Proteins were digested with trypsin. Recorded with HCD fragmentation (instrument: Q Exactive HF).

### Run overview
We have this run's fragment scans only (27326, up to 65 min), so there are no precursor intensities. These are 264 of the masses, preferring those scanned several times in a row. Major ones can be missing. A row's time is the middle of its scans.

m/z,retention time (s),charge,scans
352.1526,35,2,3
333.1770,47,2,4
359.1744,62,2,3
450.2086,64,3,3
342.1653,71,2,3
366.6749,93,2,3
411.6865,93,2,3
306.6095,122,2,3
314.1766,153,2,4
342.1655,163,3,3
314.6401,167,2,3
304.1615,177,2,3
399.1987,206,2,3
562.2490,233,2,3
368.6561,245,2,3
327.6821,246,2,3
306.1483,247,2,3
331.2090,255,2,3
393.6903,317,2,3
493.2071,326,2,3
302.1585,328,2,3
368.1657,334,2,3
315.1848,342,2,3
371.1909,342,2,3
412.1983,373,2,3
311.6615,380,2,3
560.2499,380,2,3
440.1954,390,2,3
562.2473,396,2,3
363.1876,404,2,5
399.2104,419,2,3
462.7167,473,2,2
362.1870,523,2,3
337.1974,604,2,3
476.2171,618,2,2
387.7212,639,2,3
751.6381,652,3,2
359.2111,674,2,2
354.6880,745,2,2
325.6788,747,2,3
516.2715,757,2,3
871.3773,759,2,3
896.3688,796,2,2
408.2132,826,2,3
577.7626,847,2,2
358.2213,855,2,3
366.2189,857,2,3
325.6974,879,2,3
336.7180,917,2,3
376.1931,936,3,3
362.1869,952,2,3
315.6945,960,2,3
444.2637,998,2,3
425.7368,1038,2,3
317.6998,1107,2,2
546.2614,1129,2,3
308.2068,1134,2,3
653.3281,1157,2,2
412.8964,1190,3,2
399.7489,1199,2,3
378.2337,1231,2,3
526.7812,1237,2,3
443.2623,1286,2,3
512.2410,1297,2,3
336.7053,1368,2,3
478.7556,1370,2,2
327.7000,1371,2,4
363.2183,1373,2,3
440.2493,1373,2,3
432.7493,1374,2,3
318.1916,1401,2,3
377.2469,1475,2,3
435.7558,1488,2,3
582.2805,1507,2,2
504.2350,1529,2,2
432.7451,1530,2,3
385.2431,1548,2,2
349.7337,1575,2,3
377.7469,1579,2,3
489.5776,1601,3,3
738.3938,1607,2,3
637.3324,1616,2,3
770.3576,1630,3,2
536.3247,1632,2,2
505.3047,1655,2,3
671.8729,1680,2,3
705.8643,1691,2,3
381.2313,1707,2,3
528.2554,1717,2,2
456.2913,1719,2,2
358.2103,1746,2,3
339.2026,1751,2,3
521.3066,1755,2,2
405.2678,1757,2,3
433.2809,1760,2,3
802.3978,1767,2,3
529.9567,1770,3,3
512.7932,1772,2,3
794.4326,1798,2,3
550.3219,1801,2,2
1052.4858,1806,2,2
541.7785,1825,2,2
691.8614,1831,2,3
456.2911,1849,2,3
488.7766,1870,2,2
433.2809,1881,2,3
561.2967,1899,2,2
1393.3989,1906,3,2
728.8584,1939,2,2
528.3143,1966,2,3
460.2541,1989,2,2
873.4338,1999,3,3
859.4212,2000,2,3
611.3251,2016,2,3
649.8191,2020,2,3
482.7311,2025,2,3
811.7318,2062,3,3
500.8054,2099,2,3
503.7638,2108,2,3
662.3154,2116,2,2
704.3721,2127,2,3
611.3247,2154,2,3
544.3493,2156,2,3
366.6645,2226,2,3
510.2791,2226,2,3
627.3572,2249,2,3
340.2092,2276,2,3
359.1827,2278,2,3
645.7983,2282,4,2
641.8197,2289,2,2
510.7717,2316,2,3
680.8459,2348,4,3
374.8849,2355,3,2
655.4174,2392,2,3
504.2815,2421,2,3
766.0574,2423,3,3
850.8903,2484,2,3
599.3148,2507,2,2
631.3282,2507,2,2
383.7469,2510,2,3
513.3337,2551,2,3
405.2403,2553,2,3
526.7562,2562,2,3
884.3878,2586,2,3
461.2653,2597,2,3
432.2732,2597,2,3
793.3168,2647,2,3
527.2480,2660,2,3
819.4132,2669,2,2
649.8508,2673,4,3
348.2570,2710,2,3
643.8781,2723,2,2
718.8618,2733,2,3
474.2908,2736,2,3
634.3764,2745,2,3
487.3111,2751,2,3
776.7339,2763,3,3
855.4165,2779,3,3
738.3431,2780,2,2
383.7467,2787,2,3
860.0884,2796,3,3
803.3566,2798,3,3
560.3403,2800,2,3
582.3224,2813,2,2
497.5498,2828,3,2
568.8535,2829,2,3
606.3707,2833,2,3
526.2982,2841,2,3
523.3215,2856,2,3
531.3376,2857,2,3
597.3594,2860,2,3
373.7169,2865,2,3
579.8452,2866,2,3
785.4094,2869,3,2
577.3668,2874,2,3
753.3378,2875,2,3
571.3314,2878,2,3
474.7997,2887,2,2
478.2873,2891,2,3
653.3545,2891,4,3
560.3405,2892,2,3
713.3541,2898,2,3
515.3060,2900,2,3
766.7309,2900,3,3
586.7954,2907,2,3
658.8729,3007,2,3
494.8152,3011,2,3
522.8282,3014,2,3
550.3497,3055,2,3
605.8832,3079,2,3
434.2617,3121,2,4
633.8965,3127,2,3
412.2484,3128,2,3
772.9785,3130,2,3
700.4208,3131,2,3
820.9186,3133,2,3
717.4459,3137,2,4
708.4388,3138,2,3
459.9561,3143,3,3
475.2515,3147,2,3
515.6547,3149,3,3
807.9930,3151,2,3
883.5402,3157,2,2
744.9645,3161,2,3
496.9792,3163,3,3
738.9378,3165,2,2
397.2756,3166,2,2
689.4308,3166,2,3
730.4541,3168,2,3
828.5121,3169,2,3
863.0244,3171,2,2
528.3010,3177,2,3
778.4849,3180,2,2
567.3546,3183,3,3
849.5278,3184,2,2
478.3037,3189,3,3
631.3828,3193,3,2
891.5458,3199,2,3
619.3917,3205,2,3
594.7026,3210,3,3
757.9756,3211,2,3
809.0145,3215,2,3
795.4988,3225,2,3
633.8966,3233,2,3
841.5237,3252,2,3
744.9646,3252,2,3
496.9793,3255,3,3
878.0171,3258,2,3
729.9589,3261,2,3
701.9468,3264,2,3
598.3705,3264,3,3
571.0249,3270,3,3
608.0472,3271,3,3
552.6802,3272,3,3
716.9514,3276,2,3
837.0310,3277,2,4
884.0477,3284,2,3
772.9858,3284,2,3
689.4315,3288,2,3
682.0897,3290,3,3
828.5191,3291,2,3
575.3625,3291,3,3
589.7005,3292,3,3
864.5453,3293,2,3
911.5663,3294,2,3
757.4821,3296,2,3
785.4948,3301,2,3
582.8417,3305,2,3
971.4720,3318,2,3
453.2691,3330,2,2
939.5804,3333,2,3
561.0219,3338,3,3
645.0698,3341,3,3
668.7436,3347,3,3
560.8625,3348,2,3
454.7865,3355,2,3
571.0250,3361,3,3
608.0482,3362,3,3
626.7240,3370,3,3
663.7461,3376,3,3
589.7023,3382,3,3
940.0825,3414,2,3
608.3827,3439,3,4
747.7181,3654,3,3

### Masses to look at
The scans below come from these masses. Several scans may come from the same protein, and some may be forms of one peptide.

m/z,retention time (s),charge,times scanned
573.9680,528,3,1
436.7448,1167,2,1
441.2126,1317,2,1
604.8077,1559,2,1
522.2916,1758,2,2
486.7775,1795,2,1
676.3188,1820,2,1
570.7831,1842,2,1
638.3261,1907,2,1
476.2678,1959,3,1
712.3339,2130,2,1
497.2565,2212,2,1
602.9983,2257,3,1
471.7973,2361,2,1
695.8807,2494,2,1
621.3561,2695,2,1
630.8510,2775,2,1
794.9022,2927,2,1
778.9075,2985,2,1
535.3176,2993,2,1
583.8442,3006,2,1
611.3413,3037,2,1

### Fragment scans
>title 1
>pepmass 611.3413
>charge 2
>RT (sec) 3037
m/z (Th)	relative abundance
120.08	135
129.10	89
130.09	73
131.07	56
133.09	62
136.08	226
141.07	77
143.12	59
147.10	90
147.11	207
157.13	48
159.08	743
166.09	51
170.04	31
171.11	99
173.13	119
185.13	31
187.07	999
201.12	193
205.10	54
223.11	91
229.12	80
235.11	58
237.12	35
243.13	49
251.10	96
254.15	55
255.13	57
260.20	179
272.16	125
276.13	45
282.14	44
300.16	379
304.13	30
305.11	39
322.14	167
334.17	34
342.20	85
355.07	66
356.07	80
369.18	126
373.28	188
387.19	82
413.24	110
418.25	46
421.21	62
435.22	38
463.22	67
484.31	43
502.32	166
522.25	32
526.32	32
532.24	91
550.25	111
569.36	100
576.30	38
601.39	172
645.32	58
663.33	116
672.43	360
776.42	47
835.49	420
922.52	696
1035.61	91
What each peak is:
* 129.10 = y1-H2O
* 130.09 = y1-NH3
* 136.08 = Y immonium
* 143.12 = internal-AV-CO
* 147.11 = y1
* 157.13 = internal-AL-CO
* 159.08 = a2
* 171.11 = internal-AV
* 173.13 = internal-LS-CO
* 185.13 = internal-AL
* 187.07 = b2
* 201.12 = internal-LS
* 223.11 = internal-SY-CO
* 229.12 = internal-VE
* 235.11 = internal-YA
* 243.13 = internal-EL
* 251.10 = internal-SY
* 260.20 = y2
* 272.16 = a3
* 282.14 = b3-H2O
* 300.16 = b3
* 304.13 = internal-SYA-H2O
* 322.14 = internal-SYA
* 334.17 = internal-YAV
* 342.20 = internal-VEL
* 369.18 = b4-H2O
* 373.28 = y3
* 387.19 = b4
* 413.24 = internal-AVEL
* 418.25 = y7²⁺
* 421.21 = internal-SYAV
* 463.22 = internal-YAVE
* 484.31 = y4-H2O
* 502.32 = y4
* 522.25 = a5
* 532.24 = b5-H2O
* 550.25 = b5
* 601.39 = y5
* 672.43 = y6
* 835.49 = y7
* 922.52 = y8
* 1035.61 = y9
Sequence: DALSYAVELLK
Confidence: 99%

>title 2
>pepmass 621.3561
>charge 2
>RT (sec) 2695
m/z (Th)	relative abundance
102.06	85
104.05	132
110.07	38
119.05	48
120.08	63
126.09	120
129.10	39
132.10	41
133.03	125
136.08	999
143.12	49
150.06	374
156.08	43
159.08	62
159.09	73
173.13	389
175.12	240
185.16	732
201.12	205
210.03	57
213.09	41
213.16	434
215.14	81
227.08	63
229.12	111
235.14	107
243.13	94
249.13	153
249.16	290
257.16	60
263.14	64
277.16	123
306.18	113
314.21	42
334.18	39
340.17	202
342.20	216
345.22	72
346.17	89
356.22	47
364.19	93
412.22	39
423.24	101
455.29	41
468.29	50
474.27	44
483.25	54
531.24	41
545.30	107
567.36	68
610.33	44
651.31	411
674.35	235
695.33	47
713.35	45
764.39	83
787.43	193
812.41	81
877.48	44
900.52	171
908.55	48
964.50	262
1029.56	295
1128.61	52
What each peak is:
* 102.06 = E immonium
* 175.12 = y1
* 185.16 = a2
* 213.16 = b2
* 314.21 = a3
* 342.20 = b3
* 345.22 = y3
* 356.22 = internal-ELL
* 455.29 = b4
* 474.27 = y4
* 545.30 = y5
* 674.35 = y6
* 787.43 = y7
* 900.52 = y8
* 1029.56 = y9
* 1128.61 = y10
Sequence: LVELLEAEGLR
Confidence: 99%

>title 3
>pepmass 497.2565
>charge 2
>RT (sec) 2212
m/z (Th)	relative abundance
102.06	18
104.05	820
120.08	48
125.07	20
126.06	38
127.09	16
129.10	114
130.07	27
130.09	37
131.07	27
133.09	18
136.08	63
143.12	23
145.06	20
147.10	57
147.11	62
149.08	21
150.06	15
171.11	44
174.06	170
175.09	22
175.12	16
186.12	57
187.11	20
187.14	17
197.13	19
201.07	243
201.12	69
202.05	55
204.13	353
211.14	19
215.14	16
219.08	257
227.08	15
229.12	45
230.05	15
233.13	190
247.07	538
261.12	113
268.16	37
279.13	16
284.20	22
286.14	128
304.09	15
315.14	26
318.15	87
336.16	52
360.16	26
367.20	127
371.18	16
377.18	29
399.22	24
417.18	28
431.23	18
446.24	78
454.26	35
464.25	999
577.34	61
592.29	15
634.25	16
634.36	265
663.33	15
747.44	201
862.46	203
What each peak is:
* 104.05 = M immonium
* 129.10 = y1-H2O
* 130.09 = y1-NH3
* 136.08 = Y immonium
* 143.12 = internal-LG-CO
* 147.11 = y1
* 171.11 = internal-LG
* 186.12 = y2-H2O
* 187.11 = y2-NH3
* 201.12 = internal-DL-CO
* 204.13 = y2
* 211.14 = internal-LP
* 219.08 = a2
* 229.12 = internal-DL
* 233.13 = internal-PY-CO
* 247.07 = b2
* 261.12 = internal-PY
* 268.16 = internal-GLP
* 284.20 = internal-LGL
* 286.14 = internal-DLG
* 318.15 = internal-PYG
* 360.16 = b3
* 367.20 = y3
* 399.22 = internal-DLGL
* 417.18 = b4
* 431.23 = internal-GLPY
* 446.24 = y4-H2O
* 464.25 = y4
* 577.34 = y5
* 634.36 = y6
* 747.44 = y7
* 862.46 = y8
Sequence: MDLGLPYGK
Confidence: 99%

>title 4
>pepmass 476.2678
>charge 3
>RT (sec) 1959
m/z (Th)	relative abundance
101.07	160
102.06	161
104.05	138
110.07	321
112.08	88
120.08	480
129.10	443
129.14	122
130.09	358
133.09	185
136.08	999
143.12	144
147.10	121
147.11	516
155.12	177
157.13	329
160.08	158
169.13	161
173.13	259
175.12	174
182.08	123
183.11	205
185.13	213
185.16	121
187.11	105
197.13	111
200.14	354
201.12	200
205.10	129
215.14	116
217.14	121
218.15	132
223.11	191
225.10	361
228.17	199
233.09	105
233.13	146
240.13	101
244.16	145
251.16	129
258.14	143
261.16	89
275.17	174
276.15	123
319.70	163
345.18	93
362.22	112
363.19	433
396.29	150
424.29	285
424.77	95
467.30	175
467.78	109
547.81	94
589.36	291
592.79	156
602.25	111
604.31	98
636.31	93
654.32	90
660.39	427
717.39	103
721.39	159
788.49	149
What each peak is:
* 102.06 = E immonium
* 110.07 = H immonium
* 129.10 = y1-H2O
* 130.09 = y1-NH3
* 147.11 = y1
* 200.14 = a2
* 258.14 = y2-H2O
* 276.15 = y2
* 345.18 = y3-H2O
* 363.19 = y3
* 547.81 = y10-H2O²⁺
* 589.36 = y5
* 636.31 = b6-H2O
* 654.32 = b6
* 660.39 = y6
Sequence: NLSHTTIAILSEK
Confidence: 99%

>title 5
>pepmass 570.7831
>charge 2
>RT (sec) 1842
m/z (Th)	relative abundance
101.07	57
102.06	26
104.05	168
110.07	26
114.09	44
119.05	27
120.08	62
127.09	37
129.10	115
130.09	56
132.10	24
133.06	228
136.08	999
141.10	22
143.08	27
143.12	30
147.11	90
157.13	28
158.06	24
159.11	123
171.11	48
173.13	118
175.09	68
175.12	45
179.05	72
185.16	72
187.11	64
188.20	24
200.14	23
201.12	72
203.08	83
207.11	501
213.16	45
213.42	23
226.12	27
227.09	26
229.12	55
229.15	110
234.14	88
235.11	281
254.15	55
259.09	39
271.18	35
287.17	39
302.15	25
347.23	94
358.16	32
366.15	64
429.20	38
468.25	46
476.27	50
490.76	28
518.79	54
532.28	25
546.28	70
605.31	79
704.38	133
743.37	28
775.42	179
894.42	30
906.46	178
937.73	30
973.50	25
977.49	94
What each peak is:
* 102.06 = E immonium
* 104.05 = M immonium
* 129.10 = y1-H2O
* 130.09 = y1-NH3
* 136.08 = Y immonium
* 143.12 = internal-AV-CO
* 147.11 = y1
* 171.11 = internal-AV
* 173.13 = internal-LS-CO
* 175.09 = internal-AM-CO
* 201.12 = internal-LS
* 203.08 = internal-AM
* 207.11 = a2
* 229.12 = internal-VE
* 234.14 = y2
* 235.11 = b2
* 259.09 = internal-EE
* 302.15 = internal-MAV
* 347.23 = y3
* 358.16 = internal-VEE
* 366.15 = b3
* 429.20 = internal-AVEE
* 476.27 = y4
* 605.31 = y5
* 704.38 = y6
* 775.42 = y7
* 906.46 = y8
* 977.49 = y9
Sequence: YAMAVEELSK
Confidence: 99%

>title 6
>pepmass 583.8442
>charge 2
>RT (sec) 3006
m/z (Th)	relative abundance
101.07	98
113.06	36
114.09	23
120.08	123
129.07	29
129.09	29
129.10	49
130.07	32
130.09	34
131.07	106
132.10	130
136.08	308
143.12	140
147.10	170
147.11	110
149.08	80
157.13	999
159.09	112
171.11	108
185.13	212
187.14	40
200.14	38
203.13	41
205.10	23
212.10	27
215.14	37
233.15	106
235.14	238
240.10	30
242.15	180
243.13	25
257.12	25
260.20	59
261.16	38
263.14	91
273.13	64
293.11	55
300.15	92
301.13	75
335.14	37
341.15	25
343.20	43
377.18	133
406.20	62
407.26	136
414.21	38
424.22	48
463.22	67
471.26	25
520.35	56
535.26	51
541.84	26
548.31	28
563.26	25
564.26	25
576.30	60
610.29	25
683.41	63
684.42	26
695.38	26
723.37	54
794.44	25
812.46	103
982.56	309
What each peak is:
* 120.08 = F immonium
* 129.10 = y1-H2O
* 130.09 = y1-NH3
* 136.08 = Y immonium
* 143.12 = internal-IG-CO
* 147.11 = y1
* 157.13 = a2
* 171.11 = internal-IG
* 185.13 = b2
* 215.14 = internal-LE-CO
* 242.15 = b3
* 243.13 = internal-LE
* 260.20 = y2
* 261.16 = internal-IF
* 293.11 = internal-EY
* 300.15 = internal-GLE
* 406.20 = internal-LEY
* 407.26 = y3
* 424.22 = internal-YIF
* 463.22 = internal-GLEY
* 520.35 = y4
* 683.41 = y5
* 794.44 = y6-H2O
* 812.46 = y6
* 982.56 = y8
Sequence: AIGLEYIFIK
Confidence: 99%

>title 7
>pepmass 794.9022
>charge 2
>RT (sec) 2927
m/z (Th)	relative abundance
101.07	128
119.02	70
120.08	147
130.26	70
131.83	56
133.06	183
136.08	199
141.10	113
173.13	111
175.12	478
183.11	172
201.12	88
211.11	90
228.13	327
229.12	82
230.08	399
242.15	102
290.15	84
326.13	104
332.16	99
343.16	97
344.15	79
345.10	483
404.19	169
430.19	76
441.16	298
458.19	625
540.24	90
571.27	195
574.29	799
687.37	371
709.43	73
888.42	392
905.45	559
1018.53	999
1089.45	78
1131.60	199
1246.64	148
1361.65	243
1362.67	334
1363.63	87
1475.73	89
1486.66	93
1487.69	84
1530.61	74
What each peak is:
* 175.12 = y1
* 201.12 = internal-DI-CO
* 211.11 = b2-NH3
* 228.13 = b2
* 229.12 = internal-DI
* 230.08 = internal-ND
* 290.15 = y2
* 326.13 = b3-NH3
* 332.16 = internal-IW[+31.9898]
* 343.16 = b3
* 344.15 = internal-DDI
* 345.10 = internal-NDD
* 404.19 = y3
* 430.19 = a4
* 441.16 = b4-NH3
* 458.19 = b4
* 571.27 = b5
* 574.29 = y5
* 687.37 = y6
* 888.42 = y7-NH3
* 905.45 = y7
* 1018.53 = y8
* 1131.60 = y9
* 1246.64 = y10
* 1361.65 = y11
* 1475.73 = y12
Sequence: INDDIIW[+31.9898]IGINDR
Confidence: 90%

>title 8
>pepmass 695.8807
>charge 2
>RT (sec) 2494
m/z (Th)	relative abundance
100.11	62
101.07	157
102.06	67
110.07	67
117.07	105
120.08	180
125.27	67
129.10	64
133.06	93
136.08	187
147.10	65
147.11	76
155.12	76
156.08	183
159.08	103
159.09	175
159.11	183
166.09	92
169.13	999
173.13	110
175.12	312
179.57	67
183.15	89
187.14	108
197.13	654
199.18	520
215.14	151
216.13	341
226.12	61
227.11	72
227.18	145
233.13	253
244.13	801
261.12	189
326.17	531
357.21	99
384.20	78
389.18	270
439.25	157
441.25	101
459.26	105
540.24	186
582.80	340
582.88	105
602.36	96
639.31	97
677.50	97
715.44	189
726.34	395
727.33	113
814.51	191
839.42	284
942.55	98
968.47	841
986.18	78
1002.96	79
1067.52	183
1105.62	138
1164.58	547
What each peak is:
* 102.06 = E immonium
* 136.08 = Y immonium
* 175.12 = y1
* 199.18 = a2
* 227.18 = b2
* 326.17 = internal-PVE
* 439.25 = internal-IPVE
* 540.24 = y4
* 582.80 = y10²⁺
* 639.31 = y5
* 726.34 = y6
* 839.42 = y7
* 968.47 = y8
* 1067.52 = y9
* 1164.58 = y10
Sequence: IIPVEISVYSDR
Confidence: 99%

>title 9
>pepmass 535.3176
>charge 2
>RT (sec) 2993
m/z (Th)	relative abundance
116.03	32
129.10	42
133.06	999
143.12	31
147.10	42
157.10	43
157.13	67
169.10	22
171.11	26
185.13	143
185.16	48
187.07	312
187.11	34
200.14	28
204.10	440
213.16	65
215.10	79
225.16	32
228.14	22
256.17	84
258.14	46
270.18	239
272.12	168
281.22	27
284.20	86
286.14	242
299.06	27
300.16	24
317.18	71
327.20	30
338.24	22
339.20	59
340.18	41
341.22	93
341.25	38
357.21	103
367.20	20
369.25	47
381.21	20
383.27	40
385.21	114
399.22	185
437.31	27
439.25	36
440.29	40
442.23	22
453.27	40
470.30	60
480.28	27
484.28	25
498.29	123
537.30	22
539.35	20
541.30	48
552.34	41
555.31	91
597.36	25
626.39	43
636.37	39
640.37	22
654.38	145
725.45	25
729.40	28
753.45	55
What each peak is:
* 116.03 = y1-NH3
* 129.10 = internal-VG-CO
* 133.06 = y1
* 143.12 = internal-GL-CO
* 157.10 = internal-VG
* 157.13 = internal-IA-CO
* 171.11 = internal-GL
* 185.13 = internal-IA
* 185.16 = internal-LV-CO
* 187.07 = y2-NH3
* 187.11 = a2
* 204.10 = y2
* 213.16 = internal-LV
* 215.10 = b2
* 256.17 = internal-VGV
* 270.18 = internal-LVG
* 272.12 = b3
* 284.20 = internal-GLL
* 286.14 = internal-DGL
* 300.16 = y3-NH3
* 317.18 = y3
* 341.22 = internal-GVIA
* 357.21 = a4
* 367.20 = b4-H2O
* 369.25 = internal-LVGV
* 383.27 = internal-GLLV
* 385.21 = b4
* 399.22 = y4-NH3
* 470.30 = a5
* 480.28 = b5-H2O
* 498.29 = b5
* 555.31 = y6-NH3
* 597.36 = b6
* 626.39 = a7
* 636.37 = b7-H2O
* 654.38 = b7
* 725.45 = a8
* 753.45 = b8
Sequence: VDGLLVGVIAN
Confidence: 99%

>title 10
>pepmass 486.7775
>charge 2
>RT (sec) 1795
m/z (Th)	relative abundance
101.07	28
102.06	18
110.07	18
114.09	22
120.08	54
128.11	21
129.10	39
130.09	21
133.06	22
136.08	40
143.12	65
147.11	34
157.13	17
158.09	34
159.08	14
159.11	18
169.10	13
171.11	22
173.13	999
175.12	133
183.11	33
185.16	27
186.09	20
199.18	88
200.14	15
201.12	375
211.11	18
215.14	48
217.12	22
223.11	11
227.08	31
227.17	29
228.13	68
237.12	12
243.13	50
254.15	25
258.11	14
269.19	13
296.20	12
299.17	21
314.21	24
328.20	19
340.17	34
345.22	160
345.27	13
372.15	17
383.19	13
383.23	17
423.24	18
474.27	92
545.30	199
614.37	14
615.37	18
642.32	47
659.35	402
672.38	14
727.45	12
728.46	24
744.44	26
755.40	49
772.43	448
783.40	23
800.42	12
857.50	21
What each peak is:
* 102.06 = E immonium
* 143.12 = internal-GI-CO
* 158.09 = y1-NH3
* 171.11 = internal-GI
* 173.13 = a2
* 175.12 = y1
* 183.11 = b2-H2O
* 186.09 = internal-NA
* 199.18 = internal-LL-CO
* 200.14 = internal-LN-CO
* 201.12 = b2
* 227.17 = internal-LL
* 228.13 = internal-LN
* 258.11 = internal-AEG
* 296.20 = b3-H2O
* 299.17 = internal-LNA
* 314.21 = b3
* 328.20 = y3-NH3
* 345.22 = y3
* 372.15 = internal-NAEG
* 474.27 = y4
* 545.30 = y5
* 642.32 = y6-NH3
* 659.35 = y6
* 755.40 = y7-NH3
* 772.43 = y7
Sequence: SLLNAEGIR
Confidence: 99%

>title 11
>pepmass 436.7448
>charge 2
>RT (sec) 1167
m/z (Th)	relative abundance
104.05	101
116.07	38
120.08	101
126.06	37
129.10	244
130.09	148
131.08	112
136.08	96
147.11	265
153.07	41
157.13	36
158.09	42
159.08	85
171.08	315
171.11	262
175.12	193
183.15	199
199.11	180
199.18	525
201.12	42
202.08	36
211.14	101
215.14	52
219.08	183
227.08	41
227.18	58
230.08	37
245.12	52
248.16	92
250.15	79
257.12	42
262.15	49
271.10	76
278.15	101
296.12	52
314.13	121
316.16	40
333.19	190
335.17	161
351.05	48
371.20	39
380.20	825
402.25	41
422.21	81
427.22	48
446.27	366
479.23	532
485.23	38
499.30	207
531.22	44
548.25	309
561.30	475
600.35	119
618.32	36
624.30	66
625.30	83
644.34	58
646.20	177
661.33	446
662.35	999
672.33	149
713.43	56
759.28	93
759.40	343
What each peak is:
* 158.09 = y1-NH3
* 175.12 = y1
* 183.15 = a2
* 211.14 = b2
* 245.12 = y2-NH3
* 262.15 = y2
* 296.12 = internal-PTD-H2O
* 314.13 = internal-PTD
* 316.16 = y3-NH3
* 333.19 = y3
* 371.20 = y7-H2O²⁺
* 380.20 = y7²⁺
* 427.22 = b4
* 446.27 = y4
* 561.30 = y5
* 644.34 = y6-H2O
* 662.35 = y6
* 759.40 = y7
Sequence: LPTDIASR
Confidence: 99%

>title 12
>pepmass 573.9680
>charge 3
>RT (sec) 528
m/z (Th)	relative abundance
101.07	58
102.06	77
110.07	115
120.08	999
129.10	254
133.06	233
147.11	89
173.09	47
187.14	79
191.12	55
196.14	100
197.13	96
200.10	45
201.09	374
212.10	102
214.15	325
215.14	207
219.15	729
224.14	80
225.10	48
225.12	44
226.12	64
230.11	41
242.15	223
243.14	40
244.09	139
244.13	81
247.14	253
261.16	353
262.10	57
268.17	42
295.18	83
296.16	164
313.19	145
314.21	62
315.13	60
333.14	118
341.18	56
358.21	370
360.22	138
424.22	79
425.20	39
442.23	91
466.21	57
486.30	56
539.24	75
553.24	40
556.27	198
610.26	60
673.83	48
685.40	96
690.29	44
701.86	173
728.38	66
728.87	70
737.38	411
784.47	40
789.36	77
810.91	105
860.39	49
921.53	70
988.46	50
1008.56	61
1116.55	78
What each peak is:
* 101.07 = Q immonium
* 102.06 = E immonium
* 110.07 = H immonium
* 120.08 = F immonium
* 129.10 = y1-H2O
* 147.11 = y1
* 173.09 = internal-AE-CO
* 200.10 = internal-AQ
* 201.09 = internal-AE
* 212.10 = internal-PN
* 219.15 = a2
* 225.10 = internal-HS
* 243.14 = y2-H2O
* 244.13 = y2-NH3
* 247.14 = b2
* 261.16 = y2
* 341.18 = y3-NH3
* 358.21 = y3
* 486.30 = y4
* 685.40 = y6
* 701.86 = y13²⁺
* 728.38 = y14-H2O²⁺
* 728.87 = y14-NH3²⁺
* 737.38 = y14²⁺
* 784.47 = y7
* 810.91 = y15²⁺
* 921.53 = y8
* 1008.56 = y9
Sequence: VFAGAEHSHVAQKPNK
Confidence: 99%

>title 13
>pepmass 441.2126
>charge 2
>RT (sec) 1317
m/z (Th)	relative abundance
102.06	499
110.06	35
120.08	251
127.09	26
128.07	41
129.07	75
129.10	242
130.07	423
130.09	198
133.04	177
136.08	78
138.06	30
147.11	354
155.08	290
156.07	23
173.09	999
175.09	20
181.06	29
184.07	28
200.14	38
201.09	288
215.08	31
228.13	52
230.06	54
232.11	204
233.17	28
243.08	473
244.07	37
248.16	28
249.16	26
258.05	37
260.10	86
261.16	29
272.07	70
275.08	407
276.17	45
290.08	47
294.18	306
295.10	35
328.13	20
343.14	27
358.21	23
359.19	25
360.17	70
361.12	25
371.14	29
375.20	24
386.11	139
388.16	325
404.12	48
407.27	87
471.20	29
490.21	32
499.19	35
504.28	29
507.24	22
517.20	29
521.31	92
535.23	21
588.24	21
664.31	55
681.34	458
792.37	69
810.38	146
What each peak is:
* 102.06 = E immonium
* 120.08 = F immonium
* 129.10 = y1-H2O
* 130.09 = y1-NH3
* 133.04 = C(cam) immonium
* 147.11 = y1
* 173.09 = a2
* 200.14 = internal-NL-CO
* 201.09 = b2
* 228.13 = internal-NL
* 261.16 = y4²⁺
* 272.07 = internal-EC[+57.0215]-H2O
* 275.08 = internal-C[+57.0215]N
* 276.17 = y2-H2O
* 290.08 = internal-EC[+57.0215]
* 294.18 = y2
* 361.12 = b3
* 375.20 = internal-NLF
* 386.11 = internal-EC[+57.0215]N-H2O
* 388.16 = internal-C[+57.0215]NL
* 404.12 = internal-EC[+57.0215]N
* 407.27 = y3
* 504.28 = y4-NH3
* 517.20 = internal-EC[+57.0215]NL
* 521.31 = y4
* 535.23 = internal-C[+57.0215]NLF
* 588.24 = b5
* 664.31 = y5-NH3
* 681.34 = y5
* 792.37 = y6-H2O
* 810.38 = y6
Sequence: AEC[+57.0215]NLFK
Confidence: 99%

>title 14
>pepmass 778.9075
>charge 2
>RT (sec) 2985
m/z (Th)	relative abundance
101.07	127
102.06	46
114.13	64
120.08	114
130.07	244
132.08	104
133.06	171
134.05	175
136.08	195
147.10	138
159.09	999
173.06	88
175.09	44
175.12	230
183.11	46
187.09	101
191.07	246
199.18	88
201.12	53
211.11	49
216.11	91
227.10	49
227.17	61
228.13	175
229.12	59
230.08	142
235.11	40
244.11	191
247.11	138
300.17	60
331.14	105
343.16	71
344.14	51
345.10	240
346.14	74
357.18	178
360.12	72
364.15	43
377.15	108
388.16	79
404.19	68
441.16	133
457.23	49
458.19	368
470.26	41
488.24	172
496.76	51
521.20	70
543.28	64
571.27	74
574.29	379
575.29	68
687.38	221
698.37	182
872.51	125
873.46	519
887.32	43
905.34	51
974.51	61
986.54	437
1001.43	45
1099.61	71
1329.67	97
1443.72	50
Compared with scan 7, the neutral mass is about 31.99 Da lighter. The peaks in common include scan 7's b2, b3, b4, b5, y1, y3, y5 and y6. Moved by the same mass: scan 7's y7 to 873.46, y8 to 986.54, y11 to 1329.67, y12 to 1443.72.
What each peak is:
* 159.09 = W immonium
* 175.12 = y1
* 199.18 = internal-II-CO
* 201.12 = internal-DI-CO
* 211.11 = b2-NH3
* 227.17 = internal-II
* 228.13 = b2
* 229.12 = internal-DI
* 230.08 = internal-ND
* 300.17 = internal-IW
* 343.16 = b3
* 344.14 = internal-DDI
* 345.10 = internal-NDD
* 404.19 = y3
* 441.16 = b4-NH3
* 457.23 = internal-DDII
* 458.19 = b4
* 543.28 = a5
* 571.27 = b5
* 574.29 = y5
* 687.38 = y6
* 873.46 = y7
* 986.54 = y8
* 1329.67 = y11
* 1443.72 = y12
Sequence: INDDIIWIGINDR
Confidence: 99%

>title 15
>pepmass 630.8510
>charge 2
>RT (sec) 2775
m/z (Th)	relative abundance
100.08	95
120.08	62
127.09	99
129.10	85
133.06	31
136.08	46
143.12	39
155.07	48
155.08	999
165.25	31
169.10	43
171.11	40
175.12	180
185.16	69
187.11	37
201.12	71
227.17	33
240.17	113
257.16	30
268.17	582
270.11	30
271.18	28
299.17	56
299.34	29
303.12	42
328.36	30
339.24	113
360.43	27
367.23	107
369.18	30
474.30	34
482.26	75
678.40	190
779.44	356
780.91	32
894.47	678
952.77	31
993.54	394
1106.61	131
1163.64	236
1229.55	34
What each peak is:
* 120.08 = F immonium
* 127.09 = a2
* 143.12 = internal-GL-CO
* 155.08 = b2
* 171.11 = internal-GL
* 175.12 = y1
* 201.12 = internal-SL
* 240.17 = a3
* 257.16 = y2-NH3
* 268.17 = b3
* 339.24 = a4
* 367.23 = b4
* 474.30 = y4
* 482.26 = b5
* 678.40 = y6
* 779.44 = y7
* 894.47 = y8
* 993.54 = y9
* 1106.61 = y10
* 1163.64 = y11
Sequence: PGLVDTGFSLVR
Confidence: 99%

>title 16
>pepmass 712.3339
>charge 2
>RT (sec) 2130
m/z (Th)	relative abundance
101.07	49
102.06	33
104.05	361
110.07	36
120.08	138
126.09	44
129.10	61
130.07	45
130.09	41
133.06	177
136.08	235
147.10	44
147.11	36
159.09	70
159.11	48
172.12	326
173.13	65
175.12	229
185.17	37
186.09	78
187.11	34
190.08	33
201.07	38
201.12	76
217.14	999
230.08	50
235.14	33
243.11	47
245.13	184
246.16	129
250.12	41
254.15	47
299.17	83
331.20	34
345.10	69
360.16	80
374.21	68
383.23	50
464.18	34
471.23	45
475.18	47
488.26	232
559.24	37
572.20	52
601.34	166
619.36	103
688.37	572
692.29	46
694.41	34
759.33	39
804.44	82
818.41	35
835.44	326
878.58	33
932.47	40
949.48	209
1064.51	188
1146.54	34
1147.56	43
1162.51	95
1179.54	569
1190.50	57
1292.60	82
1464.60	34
What each peak is:
* 101.07 = Q immonium
* 104.05 = M immonium
* 120.08 = F immonium
* 173.13 = internal-SL-CO
* 175.12 = y1
* 201.12 = internal-SL
* 217.14 = a2
* 230.08 = internal-DN
* 243.11 = internal-NQ
* 245.13 = b2
* 246.16 = y2
* 345.10 = internal-DDN
* 360.16 = b3
* 374.21 = y3
* 464.18 = internal-DNFS
* 471.23 = y4-NH3
* 475.18 = b4
* 488.26 = y4
* 572.20 = b5-NH3
* 601.34 = y5
* 688.37 = y6
* 835.44 = y7
* 1064.51 = y9
* 1162.51 = y10-NH3
* 1179.54 = y10
Sequence: MLDDNFSLNQAR
Confidence: 99%

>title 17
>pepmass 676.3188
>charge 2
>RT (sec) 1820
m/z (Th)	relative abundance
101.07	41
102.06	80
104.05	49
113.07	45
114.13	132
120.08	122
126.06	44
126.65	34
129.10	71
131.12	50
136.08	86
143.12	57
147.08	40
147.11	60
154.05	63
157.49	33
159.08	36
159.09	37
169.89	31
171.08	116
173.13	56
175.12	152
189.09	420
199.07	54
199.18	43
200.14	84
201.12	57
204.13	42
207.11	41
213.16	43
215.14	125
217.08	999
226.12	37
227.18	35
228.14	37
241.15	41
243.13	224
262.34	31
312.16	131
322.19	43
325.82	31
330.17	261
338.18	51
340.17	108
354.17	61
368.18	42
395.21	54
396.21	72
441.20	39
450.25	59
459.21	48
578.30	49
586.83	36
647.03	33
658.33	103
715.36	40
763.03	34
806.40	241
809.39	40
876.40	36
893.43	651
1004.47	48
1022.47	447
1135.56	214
What each peak is:
* 101.07 = Q immonium
* 102.06 = E immonium
* 104.05 = M immonium
* 120.08 = F immonium
* 175.12 = y1
* 189.09 = a2
* 199.07 = b2-H2O
* 215.14 = internal-EI-CO
* 217.08 = b2
* 226.12 = internal-PQ
* 243.13 = internal-EI
* 312.16 = b3-H2O
* 322.19 = y2
* 330.17 = b3
* 338.18 = y5²⁺
* 354.17 = internal-PQQ
* 441.20 = b4-H2O
* 450.25 = y3
* 459.21 = b4
* 578.30 = y4
* 658.33 = y5-NH3
* 806.40 = y6
* 876.40 = y7-NH3
* 893.43 = y7
* 1004.47 = y8-H2O
* 1022.47 = y8
* 1135.56 = y9
Sequence: SEIESMPQQFR
Confidence: 99%

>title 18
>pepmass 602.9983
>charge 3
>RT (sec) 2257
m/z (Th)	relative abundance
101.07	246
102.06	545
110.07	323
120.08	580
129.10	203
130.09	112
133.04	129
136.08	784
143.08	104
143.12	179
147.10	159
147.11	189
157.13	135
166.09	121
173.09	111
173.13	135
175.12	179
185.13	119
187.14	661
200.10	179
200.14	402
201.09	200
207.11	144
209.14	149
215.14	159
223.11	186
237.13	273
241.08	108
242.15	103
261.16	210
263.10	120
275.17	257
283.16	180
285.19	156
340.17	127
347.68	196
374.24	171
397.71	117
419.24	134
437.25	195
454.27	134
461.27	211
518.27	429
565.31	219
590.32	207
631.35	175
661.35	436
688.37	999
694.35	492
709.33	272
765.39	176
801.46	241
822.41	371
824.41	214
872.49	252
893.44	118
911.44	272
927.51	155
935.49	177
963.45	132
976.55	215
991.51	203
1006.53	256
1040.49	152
What each peak is:
* 101.07 = a2
* 110.07 = H immonium
* 175.12 = y1
* 242.15 = b3
* 518.27 = y4
* 631.35 = y5
* 688.37 = y6
* 709.33 = b7
* 801.46 = y7
* 822.41 = b8
* 872.49 = y8
* 935.49 = b9
* 1006.53 = b10
Sequence: AGISQHDIIALGITNQR
Confidence: 99%

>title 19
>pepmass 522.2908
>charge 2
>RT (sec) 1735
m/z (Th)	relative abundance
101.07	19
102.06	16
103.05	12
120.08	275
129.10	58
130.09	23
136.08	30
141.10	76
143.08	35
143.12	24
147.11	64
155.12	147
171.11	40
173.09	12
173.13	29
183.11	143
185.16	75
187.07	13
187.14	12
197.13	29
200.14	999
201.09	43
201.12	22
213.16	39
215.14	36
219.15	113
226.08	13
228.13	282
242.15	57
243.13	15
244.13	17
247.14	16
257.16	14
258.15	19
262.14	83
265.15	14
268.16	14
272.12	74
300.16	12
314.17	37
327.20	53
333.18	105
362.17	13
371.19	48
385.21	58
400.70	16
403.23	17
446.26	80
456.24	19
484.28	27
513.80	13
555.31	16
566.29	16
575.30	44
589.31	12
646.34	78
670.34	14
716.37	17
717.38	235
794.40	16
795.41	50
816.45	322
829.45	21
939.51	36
What each peak is:
* 102.06 = E immonium
* 129.10 = y1-H2O
* 130.09 = y1-NH3
* 143.08 = internal-AA
* 143.12 = internal-VA-CO
* 147.11 = y1
* 171.11 = internal-VA
* 173.09 = internal-AE-CO
* 185.16 = internal-IV-CO
* 187.07 = internal-AD
* 200.14 = a2
* 201.09 = internal-AE
* 213.16 = internal-IV
* 215.14 = internal-EL-CO
* 228.13 = b2
* 242.15 = internal-VAA
* 243.13 = internal-EL
* 244.13 = y2-H2O
* 262.14 = y2
* 272.12 = internal-AAE
* 300.16 = internal-LAD
* 314.17 = internal-AEL
* 327.20 = b3
* 333.18 = y3
* 371.19 = internal-VAAE
* 385.21 = internal-AAEL
* 446.26 = y4
* 575.30 = y5
* 646.34 = y6
* 717.38 = y7
* 816.45 = y8
Sequence: NIVAAELADK
Confidence: 99%

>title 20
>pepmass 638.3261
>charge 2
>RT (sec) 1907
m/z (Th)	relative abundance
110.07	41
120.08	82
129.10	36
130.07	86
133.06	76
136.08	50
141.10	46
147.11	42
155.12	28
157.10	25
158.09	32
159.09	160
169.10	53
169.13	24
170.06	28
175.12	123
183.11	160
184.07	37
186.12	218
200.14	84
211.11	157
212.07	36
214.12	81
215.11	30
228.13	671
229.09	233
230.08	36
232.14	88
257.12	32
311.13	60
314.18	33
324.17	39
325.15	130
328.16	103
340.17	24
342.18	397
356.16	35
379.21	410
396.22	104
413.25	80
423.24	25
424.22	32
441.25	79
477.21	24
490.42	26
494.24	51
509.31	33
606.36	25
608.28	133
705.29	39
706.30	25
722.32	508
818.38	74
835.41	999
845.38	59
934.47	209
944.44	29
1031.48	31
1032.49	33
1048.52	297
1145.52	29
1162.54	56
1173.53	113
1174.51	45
What each peak is:
* 120.08 = F immonium
* 158.09 = y1-NH3
* 175.12 = y1
* 186.12 = internal-NV-CO
* 200.14 = a2
* 211.11 = b2-NH3
* 214.12 = internal-NV
* 215.11 = y2-NH3
* 228.13 = b2
* 229.09 = internal-NN
* 230.08 = internal-ND
* 232.14 = y2
* 314.18 = a3
* 324.17 = b3-H2O
* 325.15 = b3-NH3
* 328.16 = internal-NNV
* 342.18 = b3
* 379.21 = y3
* 413.25 = a4
* 423.24 = b4-H2O
* 424.22 = b4-NH3
* 441.25 = b4
* 477.21 = y4-NH3
* 494.24 = y4
* 608.28 = y5
* 722.32 = y6
* 818.38 = y7-NH3
* 835.41 = y7
* 934.47 = y8
* 1031.48 = y9-NH3
* 1032.49 = y9-NH3+i
* 1048.52 = y9
* 1145.52 = y10-NH3
Sequence: LNNVLNNDFGR
Confidence: 99%

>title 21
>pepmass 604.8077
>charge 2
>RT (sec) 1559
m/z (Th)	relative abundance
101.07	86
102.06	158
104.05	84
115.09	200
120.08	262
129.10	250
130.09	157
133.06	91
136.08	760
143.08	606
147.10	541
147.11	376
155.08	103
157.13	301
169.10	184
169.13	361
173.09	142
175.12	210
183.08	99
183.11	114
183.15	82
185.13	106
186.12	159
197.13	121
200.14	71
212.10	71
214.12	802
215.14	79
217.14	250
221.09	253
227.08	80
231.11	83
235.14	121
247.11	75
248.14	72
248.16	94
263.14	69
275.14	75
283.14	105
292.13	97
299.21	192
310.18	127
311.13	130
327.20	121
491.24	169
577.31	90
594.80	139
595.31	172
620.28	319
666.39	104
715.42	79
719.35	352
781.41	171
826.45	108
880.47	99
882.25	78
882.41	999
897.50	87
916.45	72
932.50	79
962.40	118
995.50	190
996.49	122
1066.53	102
What each peak is:
* 102.06 = E immonium
* 115.09 = a2
* 136.08 = Y immonium
* 143.08 = b2
* 157.13 = internal-AI-CO
* 175.12 = y1
* 185.13 = internal-AI
* 186.12 = a3
* 214.12 = b3
* 235.14 = internal-YV-CO
* 263.14 = internal-YV
* 299.21 = a4
* 327.20 = b4
* 491.24 = y4
* 620.28 = y5
* 719.35 = y6
* 882.41 = y7
* 995.50 = y8
* 1066.53 = y9
Sequence: AAAIYVEC[+57.0215]GVR
Confidence: 99%

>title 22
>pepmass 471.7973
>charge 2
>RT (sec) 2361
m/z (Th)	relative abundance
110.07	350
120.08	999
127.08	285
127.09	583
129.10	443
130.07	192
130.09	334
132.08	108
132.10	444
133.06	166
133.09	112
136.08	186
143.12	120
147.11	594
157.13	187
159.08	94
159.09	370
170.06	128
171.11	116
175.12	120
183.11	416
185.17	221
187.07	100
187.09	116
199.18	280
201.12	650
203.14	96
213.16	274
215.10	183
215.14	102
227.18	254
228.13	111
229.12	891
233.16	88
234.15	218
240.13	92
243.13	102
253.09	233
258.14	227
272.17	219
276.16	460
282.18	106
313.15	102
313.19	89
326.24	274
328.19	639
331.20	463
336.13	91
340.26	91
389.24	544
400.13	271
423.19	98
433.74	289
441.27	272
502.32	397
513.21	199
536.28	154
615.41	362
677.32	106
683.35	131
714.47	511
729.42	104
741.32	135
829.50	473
What each peak is:
* 129.10 = y1-H2O
* 130.09 = y1-NH3
* 147.11 = y1
* 201.12 = a2
* 229.12 = b2
* 276.16 = y2
* 326.24 = internal-VLI
* 328.19 = b3
* 340.26 = internal-LII
* 389.24 = y3
* 441.27 = b4
* 502.32 = y4
* 615.41 = y5
* 714.47 = y6
* 829.50 = y7
Sequence: LDVLIIEK
Confidence: 99%

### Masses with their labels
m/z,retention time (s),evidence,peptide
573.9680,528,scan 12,VFAGAEHSHVAQKPNK
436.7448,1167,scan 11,LPTDIASR
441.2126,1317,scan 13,AEC[+57.0215]NLFK
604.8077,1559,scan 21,AAAIYVEC[+57.0215]GVR
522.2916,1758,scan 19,NIVAAELADK
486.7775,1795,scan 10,SLLNAEGIR
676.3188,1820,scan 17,SEIESMPQQFR
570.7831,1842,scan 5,YAMAVEELSK
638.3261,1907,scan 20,LNNVLNNDFGR
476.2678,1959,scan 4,NLSHTTIAILSEK
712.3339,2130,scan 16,MLDDNFSLNQAR
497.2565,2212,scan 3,MDLGLPYGK
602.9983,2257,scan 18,AGISQHDIIALGITNQR
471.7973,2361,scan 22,LDVLIIEK
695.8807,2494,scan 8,IIPVEISVYSDR
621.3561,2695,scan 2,LVELLEAEGLR
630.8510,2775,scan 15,PGLVDTGFSLVR
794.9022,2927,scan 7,INDDIIW[+31.9898]IGINDR
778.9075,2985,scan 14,INDDIIWIGINDR
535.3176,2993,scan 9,VDGLLVGVIAN
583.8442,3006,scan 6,AIGLEYIFIK
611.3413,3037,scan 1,DALSYAVELLK